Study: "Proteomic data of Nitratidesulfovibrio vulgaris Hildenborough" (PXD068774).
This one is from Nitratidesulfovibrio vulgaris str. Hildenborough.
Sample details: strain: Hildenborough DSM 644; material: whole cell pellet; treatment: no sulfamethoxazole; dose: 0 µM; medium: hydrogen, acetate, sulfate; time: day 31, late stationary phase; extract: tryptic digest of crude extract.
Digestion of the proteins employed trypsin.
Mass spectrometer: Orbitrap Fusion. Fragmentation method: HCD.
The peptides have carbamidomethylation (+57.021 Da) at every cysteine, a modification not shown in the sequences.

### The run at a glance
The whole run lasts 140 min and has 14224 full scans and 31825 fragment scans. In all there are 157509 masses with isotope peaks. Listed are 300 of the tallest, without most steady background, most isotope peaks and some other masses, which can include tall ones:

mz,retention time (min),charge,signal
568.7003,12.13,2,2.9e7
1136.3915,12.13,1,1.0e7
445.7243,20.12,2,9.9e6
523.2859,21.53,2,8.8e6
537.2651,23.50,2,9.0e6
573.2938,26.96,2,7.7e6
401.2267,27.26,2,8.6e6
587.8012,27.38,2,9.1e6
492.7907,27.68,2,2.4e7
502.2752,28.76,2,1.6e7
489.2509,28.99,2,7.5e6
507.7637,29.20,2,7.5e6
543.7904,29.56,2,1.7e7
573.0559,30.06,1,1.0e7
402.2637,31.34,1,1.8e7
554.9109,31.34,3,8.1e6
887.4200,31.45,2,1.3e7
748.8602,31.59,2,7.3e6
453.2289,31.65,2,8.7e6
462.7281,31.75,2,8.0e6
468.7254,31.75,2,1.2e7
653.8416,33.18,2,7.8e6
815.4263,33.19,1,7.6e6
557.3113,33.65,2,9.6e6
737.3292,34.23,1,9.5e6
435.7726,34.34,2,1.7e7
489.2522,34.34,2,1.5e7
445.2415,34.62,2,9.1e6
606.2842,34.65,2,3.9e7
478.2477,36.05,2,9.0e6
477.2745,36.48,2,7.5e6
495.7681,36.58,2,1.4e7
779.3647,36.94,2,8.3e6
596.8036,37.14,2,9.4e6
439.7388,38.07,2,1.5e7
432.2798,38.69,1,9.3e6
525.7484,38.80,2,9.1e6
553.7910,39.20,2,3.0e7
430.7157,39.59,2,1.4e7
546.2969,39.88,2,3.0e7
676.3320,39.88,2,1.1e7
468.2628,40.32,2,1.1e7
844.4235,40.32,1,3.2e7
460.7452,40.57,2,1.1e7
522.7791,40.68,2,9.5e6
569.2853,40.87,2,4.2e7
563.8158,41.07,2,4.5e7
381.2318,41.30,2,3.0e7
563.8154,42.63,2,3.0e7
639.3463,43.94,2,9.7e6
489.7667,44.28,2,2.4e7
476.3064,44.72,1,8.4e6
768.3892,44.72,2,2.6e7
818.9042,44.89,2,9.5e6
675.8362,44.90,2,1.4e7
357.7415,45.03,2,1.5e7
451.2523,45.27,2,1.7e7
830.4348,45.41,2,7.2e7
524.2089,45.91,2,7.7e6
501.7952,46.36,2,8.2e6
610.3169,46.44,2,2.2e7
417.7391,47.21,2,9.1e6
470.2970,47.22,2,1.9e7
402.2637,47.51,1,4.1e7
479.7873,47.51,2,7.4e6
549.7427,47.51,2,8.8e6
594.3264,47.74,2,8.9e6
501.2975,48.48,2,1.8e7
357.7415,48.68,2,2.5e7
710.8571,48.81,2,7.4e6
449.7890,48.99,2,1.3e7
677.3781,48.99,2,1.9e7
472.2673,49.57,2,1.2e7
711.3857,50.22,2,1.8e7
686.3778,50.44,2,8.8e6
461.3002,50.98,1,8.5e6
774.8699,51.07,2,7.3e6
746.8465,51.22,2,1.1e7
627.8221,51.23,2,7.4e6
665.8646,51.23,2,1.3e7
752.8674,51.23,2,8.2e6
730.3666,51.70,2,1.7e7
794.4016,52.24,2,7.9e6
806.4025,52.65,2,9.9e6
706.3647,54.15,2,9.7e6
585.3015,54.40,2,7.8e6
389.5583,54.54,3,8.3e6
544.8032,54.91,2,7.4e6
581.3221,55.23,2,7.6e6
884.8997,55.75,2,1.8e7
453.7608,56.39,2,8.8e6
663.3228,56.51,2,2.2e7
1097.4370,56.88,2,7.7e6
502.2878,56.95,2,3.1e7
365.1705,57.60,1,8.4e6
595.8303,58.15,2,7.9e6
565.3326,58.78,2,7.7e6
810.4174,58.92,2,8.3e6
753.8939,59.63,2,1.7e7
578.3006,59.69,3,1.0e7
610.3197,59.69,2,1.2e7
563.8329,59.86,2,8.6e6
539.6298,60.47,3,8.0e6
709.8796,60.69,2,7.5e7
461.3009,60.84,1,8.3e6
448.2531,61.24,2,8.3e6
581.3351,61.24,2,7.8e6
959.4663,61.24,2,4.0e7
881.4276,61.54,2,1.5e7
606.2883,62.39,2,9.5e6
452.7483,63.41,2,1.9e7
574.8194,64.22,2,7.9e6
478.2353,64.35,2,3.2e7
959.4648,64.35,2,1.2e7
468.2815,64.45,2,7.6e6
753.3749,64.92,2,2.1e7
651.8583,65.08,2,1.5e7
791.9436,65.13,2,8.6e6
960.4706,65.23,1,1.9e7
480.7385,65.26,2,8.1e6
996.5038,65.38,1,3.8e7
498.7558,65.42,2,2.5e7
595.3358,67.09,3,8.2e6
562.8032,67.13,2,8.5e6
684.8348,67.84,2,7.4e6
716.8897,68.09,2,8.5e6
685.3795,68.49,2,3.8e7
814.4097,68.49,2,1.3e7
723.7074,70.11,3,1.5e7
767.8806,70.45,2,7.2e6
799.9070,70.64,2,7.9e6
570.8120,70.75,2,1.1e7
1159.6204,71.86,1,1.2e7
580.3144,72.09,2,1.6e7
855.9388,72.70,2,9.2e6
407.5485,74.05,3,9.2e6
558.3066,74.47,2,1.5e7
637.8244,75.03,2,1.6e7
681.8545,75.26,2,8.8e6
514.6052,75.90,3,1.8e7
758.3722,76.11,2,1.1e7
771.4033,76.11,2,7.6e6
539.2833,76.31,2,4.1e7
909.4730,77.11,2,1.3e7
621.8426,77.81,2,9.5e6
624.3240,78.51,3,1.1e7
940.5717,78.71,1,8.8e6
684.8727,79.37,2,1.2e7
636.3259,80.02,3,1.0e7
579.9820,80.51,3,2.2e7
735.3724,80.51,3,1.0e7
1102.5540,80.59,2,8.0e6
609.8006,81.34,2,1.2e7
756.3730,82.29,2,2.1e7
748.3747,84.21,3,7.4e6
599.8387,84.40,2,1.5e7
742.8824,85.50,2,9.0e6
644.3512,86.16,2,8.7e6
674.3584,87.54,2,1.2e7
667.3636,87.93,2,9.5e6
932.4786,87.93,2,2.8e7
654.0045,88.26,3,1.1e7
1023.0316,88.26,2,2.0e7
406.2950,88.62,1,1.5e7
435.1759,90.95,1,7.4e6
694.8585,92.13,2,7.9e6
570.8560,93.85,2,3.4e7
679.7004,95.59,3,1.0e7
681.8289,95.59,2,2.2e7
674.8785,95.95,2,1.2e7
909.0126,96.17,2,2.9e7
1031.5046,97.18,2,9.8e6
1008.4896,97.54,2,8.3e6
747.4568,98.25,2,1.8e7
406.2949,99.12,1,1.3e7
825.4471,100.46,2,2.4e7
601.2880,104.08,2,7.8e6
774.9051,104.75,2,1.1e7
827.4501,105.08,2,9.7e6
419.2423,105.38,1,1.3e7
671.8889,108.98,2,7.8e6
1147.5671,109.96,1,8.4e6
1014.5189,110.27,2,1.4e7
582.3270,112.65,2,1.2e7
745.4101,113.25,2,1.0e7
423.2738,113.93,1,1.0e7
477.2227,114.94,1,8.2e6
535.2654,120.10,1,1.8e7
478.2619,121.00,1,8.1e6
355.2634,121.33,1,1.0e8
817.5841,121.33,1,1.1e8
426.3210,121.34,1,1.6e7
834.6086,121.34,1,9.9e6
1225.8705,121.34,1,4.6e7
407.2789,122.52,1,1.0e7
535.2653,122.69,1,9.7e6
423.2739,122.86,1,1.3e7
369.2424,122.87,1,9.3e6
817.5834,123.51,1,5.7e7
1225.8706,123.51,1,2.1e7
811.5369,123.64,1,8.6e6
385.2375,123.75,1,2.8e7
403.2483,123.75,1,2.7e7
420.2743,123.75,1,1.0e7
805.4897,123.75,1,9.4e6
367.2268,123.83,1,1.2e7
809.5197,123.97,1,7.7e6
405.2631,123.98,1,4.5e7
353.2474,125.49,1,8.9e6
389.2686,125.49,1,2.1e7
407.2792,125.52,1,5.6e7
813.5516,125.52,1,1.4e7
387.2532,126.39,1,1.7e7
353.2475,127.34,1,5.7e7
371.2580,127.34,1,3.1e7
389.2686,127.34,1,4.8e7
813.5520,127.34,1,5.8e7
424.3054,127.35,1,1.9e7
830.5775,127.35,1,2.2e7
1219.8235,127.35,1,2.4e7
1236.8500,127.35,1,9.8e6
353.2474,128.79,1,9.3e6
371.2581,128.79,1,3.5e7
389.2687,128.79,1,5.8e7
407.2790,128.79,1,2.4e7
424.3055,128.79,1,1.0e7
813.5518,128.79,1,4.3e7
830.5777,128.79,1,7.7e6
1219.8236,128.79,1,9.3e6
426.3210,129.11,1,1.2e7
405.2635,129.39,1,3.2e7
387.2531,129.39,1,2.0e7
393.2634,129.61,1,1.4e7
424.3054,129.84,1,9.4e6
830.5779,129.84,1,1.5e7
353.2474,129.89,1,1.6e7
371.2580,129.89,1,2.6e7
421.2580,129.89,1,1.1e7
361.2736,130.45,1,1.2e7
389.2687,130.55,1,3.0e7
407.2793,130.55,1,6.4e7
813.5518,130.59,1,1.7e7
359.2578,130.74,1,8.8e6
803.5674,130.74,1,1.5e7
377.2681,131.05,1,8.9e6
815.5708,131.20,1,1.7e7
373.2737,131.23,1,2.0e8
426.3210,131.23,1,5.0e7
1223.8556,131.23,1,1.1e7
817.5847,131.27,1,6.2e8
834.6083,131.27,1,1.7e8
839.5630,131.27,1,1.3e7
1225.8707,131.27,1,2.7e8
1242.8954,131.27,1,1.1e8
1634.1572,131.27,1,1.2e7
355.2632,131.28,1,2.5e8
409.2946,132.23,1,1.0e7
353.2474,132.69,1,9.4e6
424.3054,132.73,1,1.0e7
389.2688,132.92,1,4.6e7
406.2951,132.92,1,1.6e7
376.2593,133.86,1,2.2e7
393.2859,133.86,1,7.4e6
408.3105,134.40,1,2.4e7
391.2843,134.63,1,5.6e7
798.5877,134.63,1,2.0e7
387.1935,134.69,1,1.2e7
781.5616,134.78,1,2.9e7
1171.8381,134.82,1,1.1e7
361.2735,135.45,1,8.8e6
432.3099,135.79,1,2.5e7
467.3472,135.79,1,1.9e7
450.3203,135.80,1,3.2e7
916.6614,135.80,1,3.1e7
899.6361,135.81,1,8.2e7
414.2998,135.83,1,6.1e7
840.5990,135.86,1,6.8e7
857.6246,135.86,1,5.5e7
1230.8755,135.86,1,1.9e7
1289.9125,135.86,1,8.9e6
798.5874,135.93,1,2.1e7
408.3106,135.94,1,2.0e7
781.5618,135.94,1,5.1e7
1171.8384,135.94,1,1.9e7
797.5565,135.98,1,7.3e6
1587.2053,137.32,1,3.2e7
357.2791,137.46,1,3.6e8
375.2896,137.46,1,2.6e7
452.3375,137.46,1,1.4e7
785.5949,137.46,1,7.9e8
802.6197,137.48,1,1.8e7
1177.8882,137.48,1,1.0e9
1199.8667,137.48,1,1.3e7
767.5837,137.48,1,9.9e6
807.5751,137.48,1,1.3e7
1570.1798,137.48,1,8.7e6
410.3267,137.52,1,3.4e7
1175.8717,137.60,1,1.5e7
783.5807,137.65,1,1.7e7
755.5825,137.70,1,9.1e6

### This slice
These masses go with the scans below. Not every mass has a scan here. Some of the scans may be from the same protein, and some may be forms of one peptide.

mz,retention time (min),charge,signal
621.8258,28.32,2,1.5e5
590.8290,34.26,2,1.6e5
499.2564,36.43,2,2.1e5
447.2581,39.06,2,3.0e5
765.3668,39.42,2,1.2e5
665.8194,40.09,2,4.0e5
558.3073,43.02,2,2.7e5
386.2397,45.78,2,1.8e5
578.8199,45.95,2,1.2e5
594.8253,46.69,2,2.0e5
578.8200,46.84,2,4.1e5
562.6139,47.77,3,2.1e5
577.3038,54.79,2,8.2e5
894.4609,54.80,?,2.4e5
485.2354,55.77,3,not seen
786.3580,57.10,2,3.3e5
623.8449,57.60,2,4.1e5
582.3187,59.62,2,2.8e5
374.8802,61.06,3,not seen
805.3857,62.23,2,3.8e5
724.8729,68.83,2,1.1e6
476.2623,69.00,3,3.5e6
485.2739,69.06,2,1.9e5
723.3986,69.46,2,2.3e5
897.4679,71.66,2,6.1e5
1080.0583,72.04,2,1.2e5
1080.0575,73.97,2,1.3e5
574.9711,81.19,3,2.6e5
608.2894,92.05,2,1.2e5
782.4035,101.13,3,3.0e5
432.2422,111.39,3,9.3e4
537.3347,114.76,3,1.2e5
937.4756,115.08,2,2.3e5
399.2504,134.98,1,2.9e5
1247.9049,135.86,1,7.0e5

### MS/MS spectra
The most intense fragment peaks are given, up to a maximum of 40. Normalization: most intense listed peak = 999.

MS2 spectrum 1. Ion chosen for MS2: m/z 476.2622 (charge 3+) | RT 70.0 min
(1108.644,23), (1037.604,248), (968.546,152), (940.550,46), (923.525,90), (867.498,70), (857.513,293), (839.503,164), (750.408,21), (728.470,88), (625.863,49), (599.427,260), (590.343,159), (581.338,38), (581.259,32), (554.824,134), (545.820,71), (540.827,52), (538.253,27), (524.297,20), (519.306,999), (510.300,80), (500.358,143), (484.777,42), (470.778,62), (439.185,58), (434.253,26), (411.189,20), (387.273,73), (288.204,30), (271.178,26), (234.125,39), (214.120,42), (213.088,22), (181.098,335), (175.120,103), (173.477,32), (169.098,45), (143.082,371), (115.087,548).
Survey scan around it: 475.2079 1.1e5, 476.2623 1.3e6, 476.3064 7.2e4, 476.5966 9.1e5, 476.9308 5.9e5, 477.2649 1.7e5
Explained peaks: -
Best match: none found

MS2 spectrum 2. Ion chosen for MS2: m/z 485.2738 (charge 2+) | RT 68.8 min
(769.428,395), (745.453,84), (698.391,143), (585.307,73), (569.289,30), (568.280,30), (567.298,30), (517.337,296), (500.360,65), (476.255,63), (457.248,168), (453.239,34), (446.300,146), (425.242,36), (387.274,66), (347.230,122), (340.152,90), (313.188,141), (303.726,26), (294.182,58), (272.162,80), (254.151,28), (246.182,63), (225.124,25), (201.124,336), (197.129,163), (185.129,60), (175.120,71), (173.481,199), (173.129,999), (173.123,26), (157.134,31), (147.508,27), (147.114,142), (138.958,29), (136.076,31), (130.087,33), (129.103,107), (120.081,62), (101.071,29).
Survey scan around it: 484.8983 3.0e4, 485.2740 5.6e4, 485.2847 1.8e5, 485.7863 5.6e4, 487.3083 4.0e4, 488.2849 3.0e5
Explained peaks:
y1 +K	147.114
y2 +F	294.182
y3 +Y	457.248
y4 +Q	585.307
y5 +L	698.391
y6 +A	769.428
b2 +SL	201.124
b3 +A	272.162
y1-H2O	129.103
y1-NH3	130.087
y4-H2O	567.298
y4-NH3	568.280
b3-H2O	254.151
a2	173.129
internal LA-CO	157.134
internal LA	185.129
internal ALQ	313.188
internal ALQY	476.255
imm(Q)	101.071
imm(F)	120.081
imm(Y)	136.076
Best match: SLALQYFK
Confidence in the match: 0.99
Protein: Transcriptional regulator, ArsR family/methyltransferase, UbiE/COQ5 family (DVU_0606, Q72EH2)

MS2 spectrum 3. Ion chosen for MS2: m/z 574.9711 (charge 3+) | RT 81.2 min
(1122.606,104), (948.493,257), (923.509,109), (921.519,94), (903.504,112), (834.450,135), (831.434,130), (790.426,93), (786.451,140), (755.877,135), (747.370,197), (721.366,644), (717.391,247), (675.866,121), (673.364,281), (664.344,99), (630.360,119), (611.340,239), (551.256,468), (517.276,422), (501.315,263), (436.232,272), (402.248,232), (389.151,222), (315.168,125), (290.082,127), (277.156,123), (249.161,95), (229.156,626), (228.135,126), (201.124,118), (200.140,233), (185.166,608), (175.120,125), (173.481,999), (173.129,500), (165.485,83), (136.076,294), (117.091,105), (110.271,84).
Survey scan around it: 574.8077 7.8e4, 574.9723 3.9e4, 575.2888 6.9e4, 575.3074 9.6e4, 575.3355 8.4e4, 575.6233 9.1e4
Explained peaks:
y1 +R	175.120
y3 +QV	402.248
y4 +D	517.276
y6 +LR	786.451
imm(Y)	136.076
Best match: KLCYSEGVLRDQVR
Confidence in the match: 0.60
Lower-ranked matches: something else (0.40)
Protein: DUF4917 domain-containing protein (Dvul_1476, A0A0H3A8D7), if the peptide is right

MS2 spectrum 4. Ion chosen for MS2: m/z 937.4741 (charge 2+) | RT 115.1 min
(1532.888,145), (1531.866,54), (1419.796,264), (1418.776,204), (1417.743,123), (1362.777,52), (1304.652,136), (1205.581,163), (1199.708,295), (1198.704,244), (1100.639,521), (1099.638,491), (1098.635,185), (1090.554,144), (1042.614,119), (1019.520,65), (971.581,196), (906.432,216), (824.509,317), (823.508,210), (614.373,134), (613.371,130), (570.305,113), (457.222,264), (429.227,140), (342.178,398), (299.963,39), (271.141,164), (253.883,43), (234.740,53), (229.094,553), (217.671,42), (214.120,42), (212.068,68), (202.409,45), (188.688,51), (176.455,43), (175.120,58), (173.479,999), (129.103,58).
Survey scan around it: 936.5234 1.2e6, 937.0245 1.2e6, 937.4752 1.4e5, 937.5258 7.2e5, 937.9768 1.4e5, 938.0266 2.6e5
Explained peaks: -
Best match: unknown

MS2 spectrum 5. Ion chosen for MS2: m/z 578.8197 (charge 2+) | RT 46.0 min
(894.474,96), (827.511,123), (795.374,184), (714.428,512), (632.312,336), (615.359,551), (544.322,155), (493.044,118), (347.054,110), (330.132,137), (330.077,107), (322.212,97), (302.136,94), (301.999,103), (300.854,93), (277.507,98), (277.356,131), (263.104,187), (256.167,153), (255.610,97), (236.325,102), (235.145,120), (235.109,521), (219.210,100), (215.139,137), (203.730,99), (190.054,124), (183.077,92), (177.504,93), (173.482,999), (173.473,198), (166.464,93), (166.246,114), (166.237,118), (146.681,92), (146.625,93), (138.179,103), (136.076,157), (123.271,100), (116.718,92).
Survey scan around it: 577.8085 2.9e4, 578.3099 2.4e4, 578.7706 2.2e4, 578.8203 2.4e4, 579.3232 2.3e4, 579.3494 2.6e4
Explained peaks:
y5	544.322
y6 +A	615.359
y7 +V	714.428
y8 +I	827.511
b3 +EAE	330.132
b2-H2O	183.077
a3	302.136
internal ALA	256.167
Best match: EAEIVALAGQR
Confidence in the match: 0.90
Protein: Protein translocase subunit SecA (secA, Q72DV4)

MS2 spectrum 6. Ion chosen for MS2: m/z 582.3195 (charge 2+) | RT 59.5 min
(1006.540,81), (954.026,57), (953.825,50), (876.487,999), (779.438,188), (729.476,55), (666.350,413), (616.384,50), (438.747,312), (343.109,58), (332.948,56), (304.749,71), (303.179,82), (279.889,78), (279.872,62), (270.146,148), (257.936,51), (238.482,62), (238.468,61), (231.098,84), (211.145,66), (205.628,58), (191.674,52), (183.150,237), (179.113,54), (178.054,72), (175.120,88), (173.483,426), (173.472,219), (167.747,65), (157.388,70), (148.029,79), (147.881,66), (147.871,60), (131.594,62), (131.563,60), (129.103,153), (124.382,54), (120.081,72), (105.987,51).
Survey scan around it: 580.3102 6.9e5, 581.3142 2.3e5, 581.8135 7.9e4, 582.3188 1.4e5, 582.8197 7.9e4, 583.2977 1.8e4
Explained peaks:
y6	666.350
y7 +I	779.438
y8 +P	876.487
y8++	438.747
y1-H2O	129.103
b3-H2O	270.146
internal IP-CO	183.150
internal IP	211.145
imm(F)	120.081
Best match: SSIPISVEGFK
Confidence in the match: 0.90
Protein: Transcription elongation factor GreA (greA, Q725M4)

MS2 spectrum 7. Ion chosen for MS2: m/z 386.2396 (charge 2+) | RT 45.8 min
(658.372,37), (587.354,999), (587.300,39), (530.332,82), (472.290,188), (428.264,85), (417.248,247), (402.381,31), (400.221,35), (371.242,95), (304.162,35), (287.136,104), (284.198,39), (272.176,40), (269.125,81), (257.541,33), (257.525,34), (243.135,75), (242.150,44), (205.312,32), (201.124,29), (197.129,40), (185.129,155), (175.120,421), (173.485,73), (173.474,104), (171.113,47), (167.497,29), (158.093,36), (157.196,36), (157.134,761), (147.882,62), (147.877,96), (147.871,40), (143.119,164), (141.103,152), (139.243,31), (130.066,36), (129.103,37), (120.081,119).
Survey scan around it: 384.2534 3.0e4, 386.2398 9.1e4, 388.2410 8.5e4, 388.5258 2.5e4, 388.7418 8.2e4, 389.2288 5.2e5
Explained peaks:
y1 +R	175.120
y2 +E	304.162
y3 +I	417.248
y4 +I	530.332
y5 +G	587.354
b2 +AL	185.129
b3 +G	242.150
y1-NH3	158.093
y2-NH3	287.136
y3-NH3	400.221
a2	157.134
internal LG-CO	143.119
internal LG	171.113
internal IE	243.135
internal LGI	284.198
Best match: ALGIIER
Confidence in the match: 0.80
Lower-ranked matches: ALGLLER (0.10)
These differ only by I and L, which have the same mass.
Protein: Octaprenyl-diphosphate synthase (ispB, Q726C0)

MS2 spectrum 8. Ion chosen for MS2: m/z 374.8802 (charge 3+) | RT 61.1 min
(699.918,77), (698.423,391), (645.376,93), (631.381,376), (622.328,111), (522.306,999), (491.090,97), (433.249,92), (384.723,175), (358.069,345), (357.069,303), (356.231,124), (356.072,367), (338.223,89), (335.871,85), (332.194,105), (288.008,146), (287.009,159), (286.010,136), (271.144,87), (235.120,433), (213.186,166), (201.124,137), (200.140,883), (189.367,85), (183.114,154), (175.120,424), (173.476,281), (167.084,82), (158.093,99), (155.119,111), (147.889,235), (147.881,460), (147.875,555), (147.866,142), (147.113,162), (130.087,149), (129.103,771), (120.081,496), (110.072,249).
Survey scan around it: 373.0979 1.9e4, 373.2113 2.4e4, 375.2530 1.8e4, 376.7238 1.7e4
Explained peaks:
y1 +K	147.113
y3 +NA	332.194
y6 +SVL	631.381
y7++ +H	384.723
y8++ +P	433.249
y1-H2O	129.103
y1-NH3	130.087
y2-H2O	200.140
y2-NH3	201.124
imm(H)	110.072
Best match: TGVPHSVLNAK
Confidence in the match: 0.90
Protein: Protein translocase subunit SecA (secA, Q72DV4)

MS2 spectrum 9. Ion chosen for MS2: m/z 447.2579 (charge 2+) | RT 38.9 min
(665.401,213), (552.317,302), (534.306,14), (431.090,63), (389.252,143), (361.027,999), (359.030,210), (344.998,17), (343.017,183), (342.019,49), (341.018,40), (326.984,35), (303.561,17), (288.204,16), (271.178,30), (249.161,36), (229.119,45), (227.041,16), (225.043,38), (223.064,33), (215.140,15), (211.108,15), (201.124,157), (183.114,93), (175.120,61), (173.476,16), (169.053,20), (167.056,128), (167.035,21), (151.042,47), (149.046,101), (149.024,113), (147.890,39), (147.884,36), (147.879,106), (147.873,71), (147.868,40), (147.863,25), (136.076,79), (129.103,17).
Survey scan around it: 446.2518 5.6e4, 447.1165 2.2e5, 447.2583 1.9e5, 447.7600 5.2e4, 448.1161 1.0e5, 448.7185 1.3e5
Explained peaks:
y1 +R	175.120
y2 +L	288.204
y3 +T	389.252
y4 +Y	552.317
y5 +I	665.401
b2 +EV	229.119
y2-NH3	271.178
y4-H2O	534.306
b2-H2O	211.108
a2	201.124
imm(Y)	136.076
Best match: EVIYTLR
Confidence in the match: 0.99
Protein: Protein translocase subunit SecA (secA, Q72DV4)

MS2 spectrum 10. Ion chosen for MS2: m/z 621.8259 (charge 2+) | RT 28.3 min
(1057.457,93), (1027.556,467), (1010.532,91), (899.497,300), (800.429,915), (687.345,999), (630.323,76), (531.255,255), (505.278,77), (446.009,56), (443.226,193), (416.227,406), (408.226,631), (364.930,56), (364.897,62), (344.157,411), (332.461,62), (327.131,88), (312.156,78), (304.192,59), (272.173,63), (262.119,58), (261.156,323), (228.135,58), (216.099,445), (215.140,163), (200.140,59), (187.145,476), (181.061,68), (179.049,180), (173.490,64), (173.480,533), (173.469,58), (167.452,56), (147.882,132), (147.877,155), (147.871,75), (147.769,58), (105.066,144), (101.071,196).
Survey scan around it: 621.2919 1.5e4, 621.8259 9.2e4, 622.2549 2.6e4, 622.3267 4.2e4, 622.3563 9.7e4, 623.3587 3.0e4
Explained peaks:
y2 +PR	272.173
y4 +GS	416.227
y5 +D	531.255
y6 +V	630.323
y7 +G	687.345
y8 +I	800.429
y9 +V	899.497
y10 +Q	1027.556
b2 +SQ	216.099
b3 +Q	344.157
b4 +V	443.226
y10-NH3	1010.532
y10-H2O++	505.278
b3-NH3	327.131
internal QV-CO	200.140
internal QV	228.135
imm(Q)	101.071
Best match: SQQVIGVDGSPR
Confidence in the match: 0.99
Protein: Transcriptional regulator, ArsR family/methyltransferase, UbiE/COQ5 family (DVU_0606, Q72EH2)

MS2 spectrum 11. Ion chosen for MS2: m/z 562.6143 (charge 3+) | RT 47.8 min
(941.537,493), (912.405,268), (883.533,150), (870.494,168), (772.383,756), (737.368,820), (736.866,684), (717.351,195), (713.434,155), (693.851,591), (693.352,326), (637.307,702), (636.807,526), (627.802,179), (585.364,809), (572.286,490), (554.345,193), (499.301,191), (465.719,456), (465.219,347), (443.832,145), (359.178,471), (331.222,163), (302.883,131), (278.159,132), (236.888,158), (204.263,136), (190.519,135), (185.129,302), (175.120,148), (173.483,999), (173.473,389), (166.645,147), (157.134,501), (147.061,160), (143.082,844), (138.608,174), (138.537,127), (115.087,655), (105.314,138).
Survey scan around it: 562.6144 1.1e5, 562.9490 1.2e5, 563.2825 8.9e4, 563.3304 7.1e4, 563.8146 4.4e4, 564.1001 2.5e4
Explained peaks:
y1 +R	175.120
y2 +R	331.222
y5 +CPE	717.351
y5++	359.178
y7++ +PD	465.219
y9++ +TL	572.286
y10++ +E	636.807
y11++ +L	693.352
y12++ +S	736.866
y13++ +A	772.383
b2 +AA	143.082
y7-NH3	912.405
y10-H2O++	627.802
a2	115.087
y10++ isotope	637.307
y12++ isotope	737.368
Best match: AAASLETLPDCPERR
Confidence in the match: 0.99
Protein: Octaprenyl-diphosphate synthase (ispB, Q726C0)

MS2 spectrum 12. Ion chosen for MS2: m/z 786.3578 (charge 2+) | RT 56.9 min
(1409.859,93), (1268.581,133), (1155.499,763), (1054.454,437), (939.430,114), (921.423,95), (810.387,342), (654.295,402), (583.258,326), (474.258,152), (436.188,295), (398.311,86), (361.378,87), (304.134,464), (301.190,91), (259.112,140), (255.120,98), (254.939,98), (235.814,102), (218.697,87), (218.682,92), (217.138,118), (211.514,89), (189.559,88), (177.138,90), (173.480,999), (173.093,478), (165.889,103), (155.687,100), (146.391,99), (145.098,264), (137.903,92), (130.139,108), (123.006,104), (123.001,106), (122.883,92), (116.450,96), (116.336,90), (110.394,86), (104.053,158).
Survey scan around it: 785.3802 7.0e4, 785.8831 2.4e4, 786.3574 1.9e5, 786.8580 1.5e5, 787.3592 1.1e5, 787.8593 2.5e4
Explained peaks:
y3 +CEK	436.188
y4 +F	583.258
y5 +A	654.295
y7 +GV	810.387
y8 +E	939.430
y9 +D	1054.454
y10 +T	1155.499
y11 +L	1268.581
b2 +TA	173.093
b3 +M	304.134
y8-H2O	921.423
a2	145.098
imm(M)	104.053
Best match: TAMLTDEGVAFCEK
Confidence in the match: 0.99
Protein: Protein translocase subunit SecA (secA, Q72DV4)

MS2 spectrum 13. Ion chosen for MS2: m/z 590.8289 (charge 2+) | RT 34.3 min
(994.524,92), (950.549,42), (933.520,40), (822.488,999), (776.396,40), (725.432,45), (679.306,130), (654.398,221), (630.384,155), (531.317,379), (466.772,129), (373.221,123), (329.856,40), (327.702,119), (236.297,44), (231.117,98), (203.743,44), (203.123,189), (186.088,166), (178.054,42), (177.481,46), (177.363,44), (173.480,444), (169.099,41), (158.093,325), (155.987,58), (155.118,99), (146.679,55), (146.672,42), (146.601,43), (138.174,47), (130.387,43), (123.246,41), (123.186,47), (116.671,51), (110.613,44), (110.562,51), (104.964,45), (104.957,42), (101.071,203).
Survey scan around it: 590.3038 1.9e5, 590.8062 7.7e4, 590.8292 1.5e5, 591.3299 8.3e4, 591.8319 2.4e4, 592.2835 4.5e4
Explained peaks:
y3 +PTR	373.221
y6 +PAL	654.398
y6++	327.702
y7 +A	725.432
y8 +P	822.488
y9 +Q	950.549
b2 +VM	231.117
y1-NH3	158.093
y9-NH3	933.520
y9-H2O++	466.772
a2	203.123
internal PA	169.099
imm(Q)	101.071
Best match: VMQPAPALPTR
Confidence in the match: 0.99
Protein: Protein translocase subunit SecA (secA, Q72DV4)

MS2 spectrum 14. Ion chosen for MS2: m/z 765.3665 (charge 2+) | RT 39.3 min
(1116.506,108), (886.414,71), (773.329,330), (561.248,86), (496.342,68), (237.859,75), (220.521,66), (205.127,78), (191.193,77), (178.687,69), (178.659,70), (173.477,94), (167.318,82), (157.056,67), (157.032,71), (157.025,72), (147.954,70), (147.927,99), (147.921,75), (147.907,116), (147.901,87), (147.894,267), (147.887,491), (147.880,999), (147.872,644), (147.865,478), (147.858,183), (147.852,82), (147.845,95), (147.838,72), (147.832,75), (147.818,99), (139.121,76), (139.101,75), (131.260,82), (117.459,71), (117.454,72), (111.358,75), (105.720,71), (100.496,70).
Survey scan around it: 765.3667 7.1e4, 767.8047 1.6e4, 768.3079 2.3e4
Explained peaks:
y4	561.248
y6 +PD	773.329
y7 +L	886.414
y9 +ET	1116.506
Best match: AAASLETLPDCPER
Confidence in the match: 0.90
Protein: Octaprenyl-diphosphate synthase (ispB, Q726C0)

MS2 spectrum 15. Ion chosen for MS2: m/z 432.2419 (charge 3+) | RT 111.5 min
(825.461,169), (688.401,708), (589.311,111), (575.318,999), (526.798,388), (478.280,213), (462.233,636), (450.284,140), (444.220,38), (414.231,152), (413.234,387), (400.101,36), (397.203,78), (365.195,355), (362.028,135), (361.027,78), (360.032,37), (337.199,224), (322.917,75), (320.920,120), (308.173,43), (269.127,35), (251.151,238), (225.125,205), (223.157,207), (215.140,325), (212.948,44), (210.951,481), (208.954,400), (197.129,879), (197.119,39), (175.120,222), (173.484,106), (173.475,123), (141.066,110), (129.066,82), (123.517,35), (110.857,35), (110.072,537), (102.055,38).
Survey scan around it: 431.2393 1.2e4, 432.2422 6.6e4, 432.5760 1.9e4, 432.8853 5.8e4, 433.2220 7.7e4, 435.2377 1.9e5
Explained peaks:
y1 +R	175.120
y4 +GTE	462.233
y5 +L	575.318
y6 +I	688.401
y7 +H	825.461
y7++	413.234
y10++ +GGL	526.798
y4-H2O	444.220
b2-H2O	225.125
b6-H2O	589.311
a1	102.055
a2	215.140
internal LH-CO	223.157
internal LH	251.151
internal GLH	308.173
internal GGLH	365.195
imm(H)	110.072
Best match: ELGGLHILGTER
Confidence in the match: 0.99
Protein: Protein translocase subunit SecA (secA, Q72DV4)

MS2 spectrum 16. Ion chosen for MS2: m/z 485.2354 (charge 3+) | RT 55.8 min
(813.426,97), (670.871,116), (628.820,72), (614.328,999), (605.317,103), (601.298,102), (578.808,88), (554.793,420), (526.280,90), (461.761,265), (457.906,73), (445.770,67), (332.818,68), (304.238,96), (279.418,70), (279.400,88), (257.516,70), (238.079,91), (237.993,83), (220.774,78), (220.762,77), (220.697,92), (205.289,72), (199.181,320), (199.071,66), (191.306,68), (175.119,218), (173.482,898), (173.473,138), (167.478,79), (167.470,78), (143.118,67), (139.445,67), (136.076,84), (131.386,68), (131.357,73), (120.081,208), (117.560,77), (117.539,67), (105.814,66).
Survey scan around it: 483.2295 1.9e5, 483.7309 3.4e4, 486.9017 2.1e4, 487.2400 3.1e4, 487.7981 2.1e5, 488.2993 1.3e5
Explained peaks:
y1 +R	175.119
y7++	461.761
y8++ +E	526.280
y9++ +G	554.793
y10++ +T	605.317
imm(Y)	136.076
Best match: EDTGESYRDIIR
Confidence in the match: 0.90
Protein: Protein translocase subunit SecA (secA, Q72DV4)

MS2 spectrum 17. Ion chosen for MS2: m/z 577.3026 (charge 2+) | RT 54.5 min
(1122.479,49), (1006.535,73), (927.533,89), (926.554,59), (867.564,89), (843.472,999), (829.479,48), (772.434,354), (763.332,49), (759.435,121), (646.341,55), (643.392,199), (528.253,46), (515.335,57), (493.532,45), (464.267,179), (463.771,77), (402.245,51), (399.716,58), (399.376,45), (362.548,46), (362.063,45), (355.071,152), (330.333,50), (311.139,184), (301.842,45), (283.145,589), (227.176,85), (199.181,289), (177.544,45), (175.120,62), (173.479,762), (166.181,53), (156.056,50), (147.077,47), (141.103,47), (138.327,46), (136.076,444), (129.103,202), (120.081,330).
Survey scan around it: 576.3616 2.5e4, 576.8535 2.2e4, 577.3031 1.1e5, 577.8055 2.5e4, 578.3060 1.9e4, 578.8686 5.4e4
Explained peaks:
y1 +R	175.120
y3 +VQ	402.245
y4 +L	515.335
y5 +Q	643.392
y6 +E	772.434
y7 +A	843.472
y8 +Y	1006.535
b2 +FY	311.139
a2	283.145
imm(F)	120.081
imm(Y)	136.076
Best match: FYAEQLVQR
Confidence in the match: 0.99
Protein: Protein translocase subunit SecA (secA, Q72DV4)

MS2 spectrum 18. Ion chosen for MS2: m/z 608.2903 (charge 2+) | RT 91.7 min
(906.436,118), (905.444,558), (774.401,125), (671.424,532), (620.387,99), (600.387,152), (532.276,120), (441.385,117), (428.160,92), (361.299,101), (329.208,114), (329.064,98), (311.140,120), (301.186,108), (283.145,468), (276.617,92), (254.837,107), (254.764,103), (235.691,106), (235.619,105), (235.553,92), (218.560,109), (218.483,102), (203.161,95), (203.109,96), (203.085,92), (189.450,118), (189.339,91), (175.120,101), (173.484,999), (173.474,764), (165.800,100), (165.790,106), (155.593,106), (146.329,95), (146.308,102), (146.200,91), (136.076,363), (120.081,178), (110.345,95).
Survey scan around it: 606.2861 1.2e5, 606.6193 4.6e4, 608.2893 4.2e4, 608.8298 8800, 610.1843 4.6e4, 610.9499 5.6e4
Explained peaks:
y1 +R	175.120
y4 +ELD	532.276
y6 +LE	774.401
y7 +M	905.444
b2 +YF	311.140
a2	283.145
imm(F)	120.081
imm(Y)	136.076
Best match: YFMLEELDR
Confidence in the match: 0.99
Protein: Protein translocase subunit SecA (secA, Q72DV4)

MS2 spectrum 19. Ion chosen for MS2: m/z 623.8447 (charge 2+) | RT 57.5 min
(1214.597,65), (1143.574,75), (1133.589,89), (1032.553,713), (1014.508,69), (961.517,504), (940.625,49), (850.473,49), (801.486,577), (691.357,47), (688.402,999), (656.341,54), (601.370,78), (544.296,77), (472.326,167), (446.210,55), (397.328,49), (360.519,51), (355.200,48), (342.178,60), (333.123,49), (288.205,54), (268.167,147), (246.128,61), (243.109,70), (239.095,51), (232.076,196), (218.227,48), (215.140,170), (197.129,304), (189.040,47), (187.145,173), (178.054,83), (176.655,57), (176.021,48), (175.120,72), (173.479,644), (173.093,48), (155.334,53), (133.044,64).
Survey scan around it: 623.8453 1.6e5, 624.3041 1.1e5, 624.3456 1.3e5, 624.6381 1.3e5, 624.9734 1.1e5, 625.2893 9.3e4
Explained peaks:
y1 +R	175.120
y2 +I	288.205
y4 +AI	472.326
y5 +E	601.370
y6 +S	688.402
y7 +I	801.486
y8 +C	961.517
y9 +A	1032.553
b2 +LT	215.140
b4 +AC	446.210
b2-H2O	197.129
b3-H2O	268.167
a2	187.145
internal TA	173.093
internal AC	232.076
internal TAC	333.123
imm(C(cam))	133.044
Best match: LTACISEAIIR
Confidence in the match: 0.99
Protein: Octaprenyl-diphosphate synthase (ispB, Q726C0)

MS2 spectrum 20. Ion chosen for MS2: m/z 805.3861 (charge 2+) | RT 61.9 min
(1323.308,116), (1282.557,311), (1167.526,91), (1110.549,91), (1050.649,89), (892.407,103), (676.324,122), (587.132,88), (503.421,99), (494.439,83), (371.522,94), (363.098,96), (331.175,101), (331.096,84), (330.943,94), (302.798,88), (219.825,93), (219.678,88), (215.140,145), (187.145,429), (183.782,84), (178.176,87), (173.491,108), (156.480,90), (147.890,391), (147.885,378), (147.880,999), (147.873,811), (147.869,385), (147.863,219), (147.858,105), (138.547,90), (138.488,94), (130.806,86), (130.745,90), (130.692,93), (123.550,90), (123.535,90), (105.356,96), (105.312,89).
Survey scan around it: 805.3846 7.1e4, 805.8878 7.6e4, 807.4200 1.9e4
Explained peaks:
y5	676.324
y9	1167.526
y10 +D	1282.557
b2 +TL	215.140
a2	187.145
Best match: TLLDYDNVMNQQR
Confidence in the match: 0.90
Protein: Protein translocase subunit SecA (secA, Q72DV4)

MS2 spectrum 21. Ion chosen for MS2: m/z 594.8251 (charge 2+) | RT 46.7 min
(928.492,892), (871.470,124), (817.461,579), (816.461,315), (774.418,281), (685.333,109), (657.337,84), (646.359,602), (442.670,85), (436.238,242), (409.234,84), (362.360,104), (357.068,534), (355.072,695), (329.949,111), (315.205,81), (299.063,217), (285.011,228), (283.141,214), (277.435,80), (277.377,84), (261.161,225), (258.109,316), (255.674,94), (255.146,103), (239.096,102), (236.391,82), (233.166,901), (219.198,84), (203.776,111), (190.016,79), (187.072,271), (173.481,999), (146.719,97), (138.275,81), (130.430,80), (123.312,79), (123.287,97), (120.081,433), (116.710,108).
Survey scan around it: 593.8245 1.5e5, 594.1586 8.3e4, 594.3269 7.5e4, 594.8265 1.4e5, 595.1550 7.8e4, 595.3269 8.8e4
Explained peaks:
y3 +APK	315.205
y6 +PAY	646.359
y8 +GA	774.418
y9 +P	871.470
y9++	436.238
y10 +G	928.492
b2 +FI	261.161
a2	233.166
internal GPGA	283.141
imm(F)	120.081
Best match: FIGPGAPAYAPK
Confidence in the match: 0.90
Protein: PHP domain protein (DVU_0655, Q72EC3)

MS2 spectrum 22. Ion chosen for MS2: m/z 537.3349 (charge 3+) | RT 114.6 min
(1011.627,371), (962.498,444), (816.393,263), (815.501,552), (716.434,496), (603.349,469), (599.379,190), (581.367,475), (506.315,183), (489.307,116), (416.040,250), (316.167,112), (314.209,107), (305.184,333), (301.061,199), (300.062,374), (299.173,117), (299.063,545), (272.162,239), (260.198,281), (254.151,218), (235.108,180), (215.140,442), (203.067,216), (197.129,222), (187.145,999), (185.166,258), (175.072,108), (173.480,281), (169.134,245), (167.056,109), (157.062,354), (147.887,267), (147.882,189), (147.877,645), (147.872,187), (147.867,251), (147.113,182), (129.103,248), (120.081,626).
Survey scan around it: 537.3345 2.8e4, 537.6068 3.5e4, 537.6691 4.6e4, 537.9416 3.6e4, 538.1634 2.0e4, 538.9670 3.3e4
Explained peaks:
y1 +K	147.113
y3 +TG	305.184
y5 +AL	489.307
y6 +N	603.349
y7 +L	716.434
y8 +V	815.501
y10 +PV	1011.627
y10++	506.315
b2 +TL	215.140
b3 +V	314.209
b6 +ATL	599.379
y1-H2O	129.103
b2-H2O	197.129
b6-H2O	581.367
a2	187.145
internal VAT-H2O	254.151
internal VAT	272.162
internal LNA	299.173
Best match: TLVATLPVVLNALTGK
Confidence in the match: 0.99
Protein: Protein translocase subunit SecA (secA, Q72DV4)

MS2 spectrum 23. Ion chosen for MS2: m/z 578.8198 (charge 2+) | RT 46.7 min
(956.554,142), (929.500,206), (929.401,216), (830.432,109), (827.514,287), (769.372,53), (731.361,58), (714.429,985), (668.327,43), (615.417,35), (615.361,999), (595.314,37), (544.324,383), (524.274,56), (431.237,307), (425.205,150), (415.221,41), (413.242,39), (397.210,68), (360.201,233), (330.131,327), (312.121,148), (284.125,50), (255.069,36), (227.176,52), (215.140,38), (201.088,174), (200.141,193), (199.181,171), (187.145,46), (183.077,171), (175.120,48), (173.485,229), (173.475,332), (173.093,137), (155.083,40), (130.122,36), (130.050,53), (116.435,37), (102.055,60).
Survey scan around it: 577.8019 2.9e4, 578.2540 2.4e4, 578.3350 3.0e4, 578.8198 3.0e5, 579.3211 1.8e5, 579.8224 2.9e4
Same precursor as scan 5. Recurring here: scan 5's b3, y5, y6, y7 and y8.
Explained peaks:
y1 +R	175.120
y3 +GQ	360.201
y4 +A	431.237
y5 +L	544.324
y6 +A	615.361
y7 +V	714.429
y8 +I	827.514
y9 +E	956.554
b2 +EA	201.088
b3 +E	330.131
b2-H2O	183.077
b3-H2O	312.121
b4-H2O	425.205
b5-H2O	524.274
b6-H2O	595.314
a1	102.055
a2	173.093
internal AEIV	413.242
Best match: EAEIVALAGQR
Confidence in the match: 0.99
Protein: Protein translocase subunit SecA (secA, Q72DV4)

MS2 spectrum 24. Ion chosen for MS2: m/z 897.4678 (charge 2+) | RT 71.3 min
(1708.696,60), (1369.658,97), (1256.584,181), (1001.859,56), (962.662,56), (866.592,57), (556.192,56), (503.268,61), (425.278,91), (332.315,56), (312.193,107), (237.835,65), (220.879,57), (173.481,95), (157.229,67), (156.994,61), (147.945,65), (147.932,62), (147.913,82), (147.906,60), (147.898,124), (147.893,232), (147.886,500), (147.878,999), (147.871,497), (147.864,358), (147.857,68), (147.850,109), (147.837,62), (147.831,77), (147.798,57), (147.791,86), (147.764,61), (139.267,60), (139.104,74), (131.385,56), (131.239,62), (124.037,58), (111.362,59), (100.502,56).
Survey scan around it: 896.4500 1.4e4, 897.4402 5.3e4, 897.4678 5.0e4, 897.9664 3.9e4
Explained peaks:
y12	1256.584
y13 +I	1369.658
b3 +TPL	312.193
b4 +I	425.278
Best match: TPLIISGASEESTGLYR
Confidence in the match: 0.60
Lower-ranked matches: something else (0.40)
Protein: Protein translocase subunit SecA (secA, Q72DV4), if the peptide is right

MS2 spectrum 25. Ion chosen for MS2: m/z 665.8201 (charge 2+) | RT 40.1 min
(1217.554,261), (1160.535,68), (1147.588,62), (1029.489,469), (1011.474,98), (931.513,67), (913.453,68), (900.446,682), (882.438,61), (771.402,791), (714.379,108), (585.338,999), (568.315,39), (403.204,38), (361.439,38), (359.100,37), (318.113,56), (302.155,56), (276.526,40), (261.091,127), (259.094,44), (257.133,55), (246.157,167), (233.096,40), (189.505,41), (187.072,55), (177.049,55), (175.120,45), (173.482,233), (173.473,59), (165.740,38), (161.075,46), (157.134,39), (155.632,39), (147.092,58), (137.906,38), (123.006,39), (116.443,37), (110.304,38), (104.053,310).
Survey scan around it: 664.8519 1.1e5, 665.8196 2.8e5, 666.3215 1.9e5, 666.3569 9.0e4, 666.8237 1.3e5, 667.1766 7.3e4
Explained peaks:
y1 +R	175.120
y2 +A	246.157
y5 +PIE	585.338
y6 +E	714.379
y7 +G	771.402
y8 +E	900.446
y9 +E	1029.489
y10 +M	1160.535
y11 +G	1217.554
b3 +LGM	302.155
y5-NH3	568.315
y8-H2O	882.438
y9-H2O	1011.474
internal EG	187.072
internal ME-CO	233.096
internal EE	259.094
internal ME	261.091
internal GME	318.113
imm(M)	104.053
Best match: LGMEEGEPIEAR
Confidence in the match: 0.99
Protein: Protein translocase subunit SecA (secA, Q72DV4)

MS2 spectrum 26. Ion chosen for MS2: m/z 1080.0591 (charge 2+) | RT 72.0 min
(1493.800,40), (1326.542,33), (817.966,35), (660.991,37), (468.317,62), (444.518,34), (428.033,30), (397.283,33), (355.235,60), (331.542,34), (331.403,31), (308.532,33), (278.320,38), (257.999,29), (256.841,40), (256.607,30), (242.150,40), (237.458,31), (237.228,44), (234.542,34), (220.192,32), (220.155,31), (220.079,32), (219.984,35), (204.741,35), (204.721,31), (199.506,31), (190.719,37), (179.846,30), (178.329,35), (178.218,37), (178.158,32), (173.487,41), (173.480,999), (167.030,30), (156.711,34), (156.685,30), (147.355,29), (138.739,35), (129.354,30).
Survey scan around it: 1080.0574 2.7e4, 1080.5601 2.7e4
Explained peaks:
b3 +AAV	242.150
b4 +L	355.235
Best match: AAVLSILHELREDTGESYR
Confidence in the match: 0.35
Lower-ranked matches: something else (0.65)
Protein: Protein translocase subunit SecA (secA, Q72DV4), if the peptide is right

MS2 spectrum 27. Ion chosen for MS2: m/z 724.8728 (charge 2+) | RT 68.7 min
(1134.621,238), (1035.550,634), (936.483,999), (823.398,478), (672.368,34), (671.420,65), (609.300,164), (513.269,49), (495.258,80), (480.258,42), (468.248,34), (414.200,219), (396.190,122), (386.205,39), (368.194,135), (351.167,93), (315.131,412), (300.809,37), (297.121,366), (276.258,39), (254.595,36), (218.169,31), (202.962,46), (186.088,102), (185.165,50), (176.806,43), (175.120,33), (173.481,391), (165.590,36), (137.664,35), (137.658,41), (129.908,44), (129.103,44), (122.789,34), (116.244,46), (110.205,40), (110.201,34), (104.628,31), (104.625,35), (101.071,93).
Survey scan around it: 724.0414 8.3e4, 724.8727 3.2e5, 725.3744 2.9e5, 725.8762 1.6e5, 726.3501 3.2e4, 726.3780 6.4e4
Explained peaks:
y1 +R	175.120
y4 +FTG	480.258
y5 +E	609.300
y7 +VD	823.398
y8 +I	936.483
y9 +V	1035.550
y10 +V	1134.621
b3 +EGQ	315.131
b4 +V	414.200
b5 +V	513.269
b3-H2O	297.121
b4-H2O	396.190
b5-H2O	495.258
a4	386.205
internal GQ	186.088
imm(Q)	101.071
Best match: EGQVVIVDEFTGR
Confidence in the match: 0.99
Protein: Protein translocase subunit SecA (secA, Q72DV4)

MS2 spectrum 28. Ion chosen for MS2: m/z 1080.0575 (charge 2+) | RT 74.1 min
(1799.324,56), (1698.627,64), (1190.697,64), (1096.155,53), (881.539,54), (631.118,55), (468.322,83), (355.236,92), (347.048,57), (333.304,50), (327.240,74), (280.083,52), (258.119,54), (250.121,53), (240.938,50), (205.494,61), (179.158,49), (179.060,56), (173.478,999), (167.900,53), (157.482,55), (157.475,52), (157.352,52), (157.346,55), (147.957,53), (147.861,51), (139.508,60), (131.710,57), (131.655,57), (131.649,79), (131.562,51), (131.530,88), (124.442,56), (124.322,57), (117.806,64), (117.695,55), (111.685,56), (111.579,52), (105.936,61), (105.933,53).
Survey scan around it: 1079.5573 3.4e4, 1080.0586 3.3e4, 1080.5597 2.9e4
Explained peaks:
b4	355.236
a4	327.240
Best match: AAVLSILHELREDTGESYR
Confidence in the match: 0.55
Lower-ranked matches: something else (0.45)
Protein: Protein translocase subunit SecA (secA, Q72DV4), if the peptide is right

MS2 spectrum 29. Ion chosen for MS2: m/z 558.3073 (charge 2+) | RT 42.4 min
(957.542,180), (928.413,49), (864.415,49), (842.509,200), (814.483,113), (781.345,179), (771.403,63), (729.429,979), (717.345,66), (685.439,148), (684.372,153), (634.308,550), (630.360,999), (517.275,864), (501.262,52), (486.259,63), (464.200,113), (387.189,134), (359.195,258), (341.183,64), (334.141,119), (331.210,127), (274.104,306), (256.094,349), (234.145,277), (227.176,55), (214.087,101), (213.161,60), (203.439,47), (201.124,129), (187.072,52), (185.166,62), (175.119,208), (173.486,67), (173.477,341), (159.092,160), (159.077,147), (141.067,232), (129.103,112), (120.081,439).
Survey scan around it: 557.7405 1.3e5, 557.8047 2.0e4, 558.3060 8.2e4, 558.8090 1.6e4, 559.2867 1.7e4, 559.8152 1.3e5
Explained peaks:
y1 +R	175.119
y3 +GV	331.210
y5 +GE	517.275
y6 +L	630.360
y7 +V	729.429
y8 +I	842.509
y9 +D	957.542
b2 +GT	159.077
b3 +D	274.104
b4 +I	387.189
b5 +V	486.259
b2-H2O	141.067
b3-H2O	256.094
a4	359.195
internal IV-CO	185.166
internal GE	187.072
internal IV	213.161
Best match: GTDIVLGEGVR
Confidence in the match: 0.99
Protein: Protein translocase subunit SecA (secA, Q72DV4)

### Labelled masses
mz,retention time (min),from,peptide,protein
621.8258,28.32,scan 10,SQQVIGVDGSPR,"Transcriptional regulator, ArsR family/methyltransferase, UbiE/COQ5 family (Q72EH2)"
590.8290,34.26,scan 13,VMQPAPALPTR,secA
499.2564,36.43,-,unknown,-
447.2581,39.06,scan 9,EVIYTLR,secA
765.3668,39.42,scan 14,AAASLETLPDCPER,ispB
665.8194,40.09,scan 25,LGMEEGEPIEAR,secA
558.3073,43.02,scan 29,GTDIVLGEGVR,secA
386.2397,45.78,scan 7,ALGIIER (I or L uncertain),ispB
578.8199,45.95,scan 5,EAEIVALAGQR,secA
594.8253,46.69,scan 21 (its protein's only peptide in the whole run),FIGPGAPAYAPK,PHP domain protein (Q72EC3) (rests on one peptide)
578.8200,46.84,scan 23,EAEIVALAGQR,secA
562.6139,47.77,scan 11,AAASLETLPDCPERR,ispB
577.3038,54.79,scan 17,FYAEQLVQR,secA
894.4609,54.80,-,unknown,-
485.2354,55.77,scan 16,EDTGESYRDIIR,secA
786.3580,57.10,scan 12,TAMLTDEGVAFCEK,secA
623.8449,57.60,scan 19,LTACISEAIIR,ispB
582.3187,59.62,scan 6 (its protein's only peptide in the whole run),SSIPISVEGFK,greA (rests on one peptide)
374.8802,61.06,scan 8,TGVPHSVLNAK,secA
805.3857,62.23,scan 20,TLLDYDNVMNQQR,secA
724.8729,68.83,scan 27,EGQVVIVDEFTGR,secA
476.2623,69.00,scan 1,unknown,-
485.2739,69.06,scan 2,SLALQYFK,"Transcriptional regulator, ArsR family/methyltransferase, UbiE/COQ5 family (Q72EH2)"
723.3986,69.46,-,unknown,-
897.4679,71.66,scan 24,TPLIISGASEESTGLYR (uncertain),"secA, if the peptide is right"
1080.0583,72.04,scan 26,AAVLSILHELREDTGESYR (only a guess),"secA, if the peptide is right"
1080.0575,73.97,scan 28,AAVLSILHELREDTGESYR (uncertain),"secA, if the peptide is right"
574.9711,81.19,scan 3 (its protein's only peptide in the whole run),KLCYSEGVLRDQVR (uncertain),"DUF4917 domain-containing protein (A0A0H3A8D7), if the peptide is right (rests on one peptide)"
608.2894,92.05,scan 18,YFMLEELDR,secA
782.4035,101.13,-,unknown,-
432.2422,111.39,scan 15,ELGGLHILGTER,secA
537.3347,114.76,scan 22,TLVATLPVVLNALTGK,secA
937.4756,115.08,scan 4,unknown,-
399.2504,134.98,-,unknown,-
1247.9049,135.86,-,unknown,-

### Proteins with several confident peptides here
- Scans 2 and 10: 2 peptides of Transcriptional regulator, ArsR family/methyltransferase, UbiE/COQ5 family (DVU_0606, Q72EH2). These scans cover residues 2-9 and 167-178 of its 307 residues.
- Scans 5, 8, 9, 12, 13, 15, 16, 17, 18, 20, 22, 23, 25, 27 and 29: 14 peptides of Protein translocase subunit SecA (secA, Q72DV4). These scans cover residues 109-124, 193-201, 260-273, 312-324, 454-464, 469-479, 492-514, 563-574, 597-616, 671-681 and 697-717 of its 833 residues. Scans 24, 26 and 28 may belong here too.
- Scans 7, 11, 14 and 19: 4 peptides of Octaprenyl-diphosphate synthase (ispB, Q726C0). These scans cover residues 129-139, 275-281 and 293-307 of its 321 residues.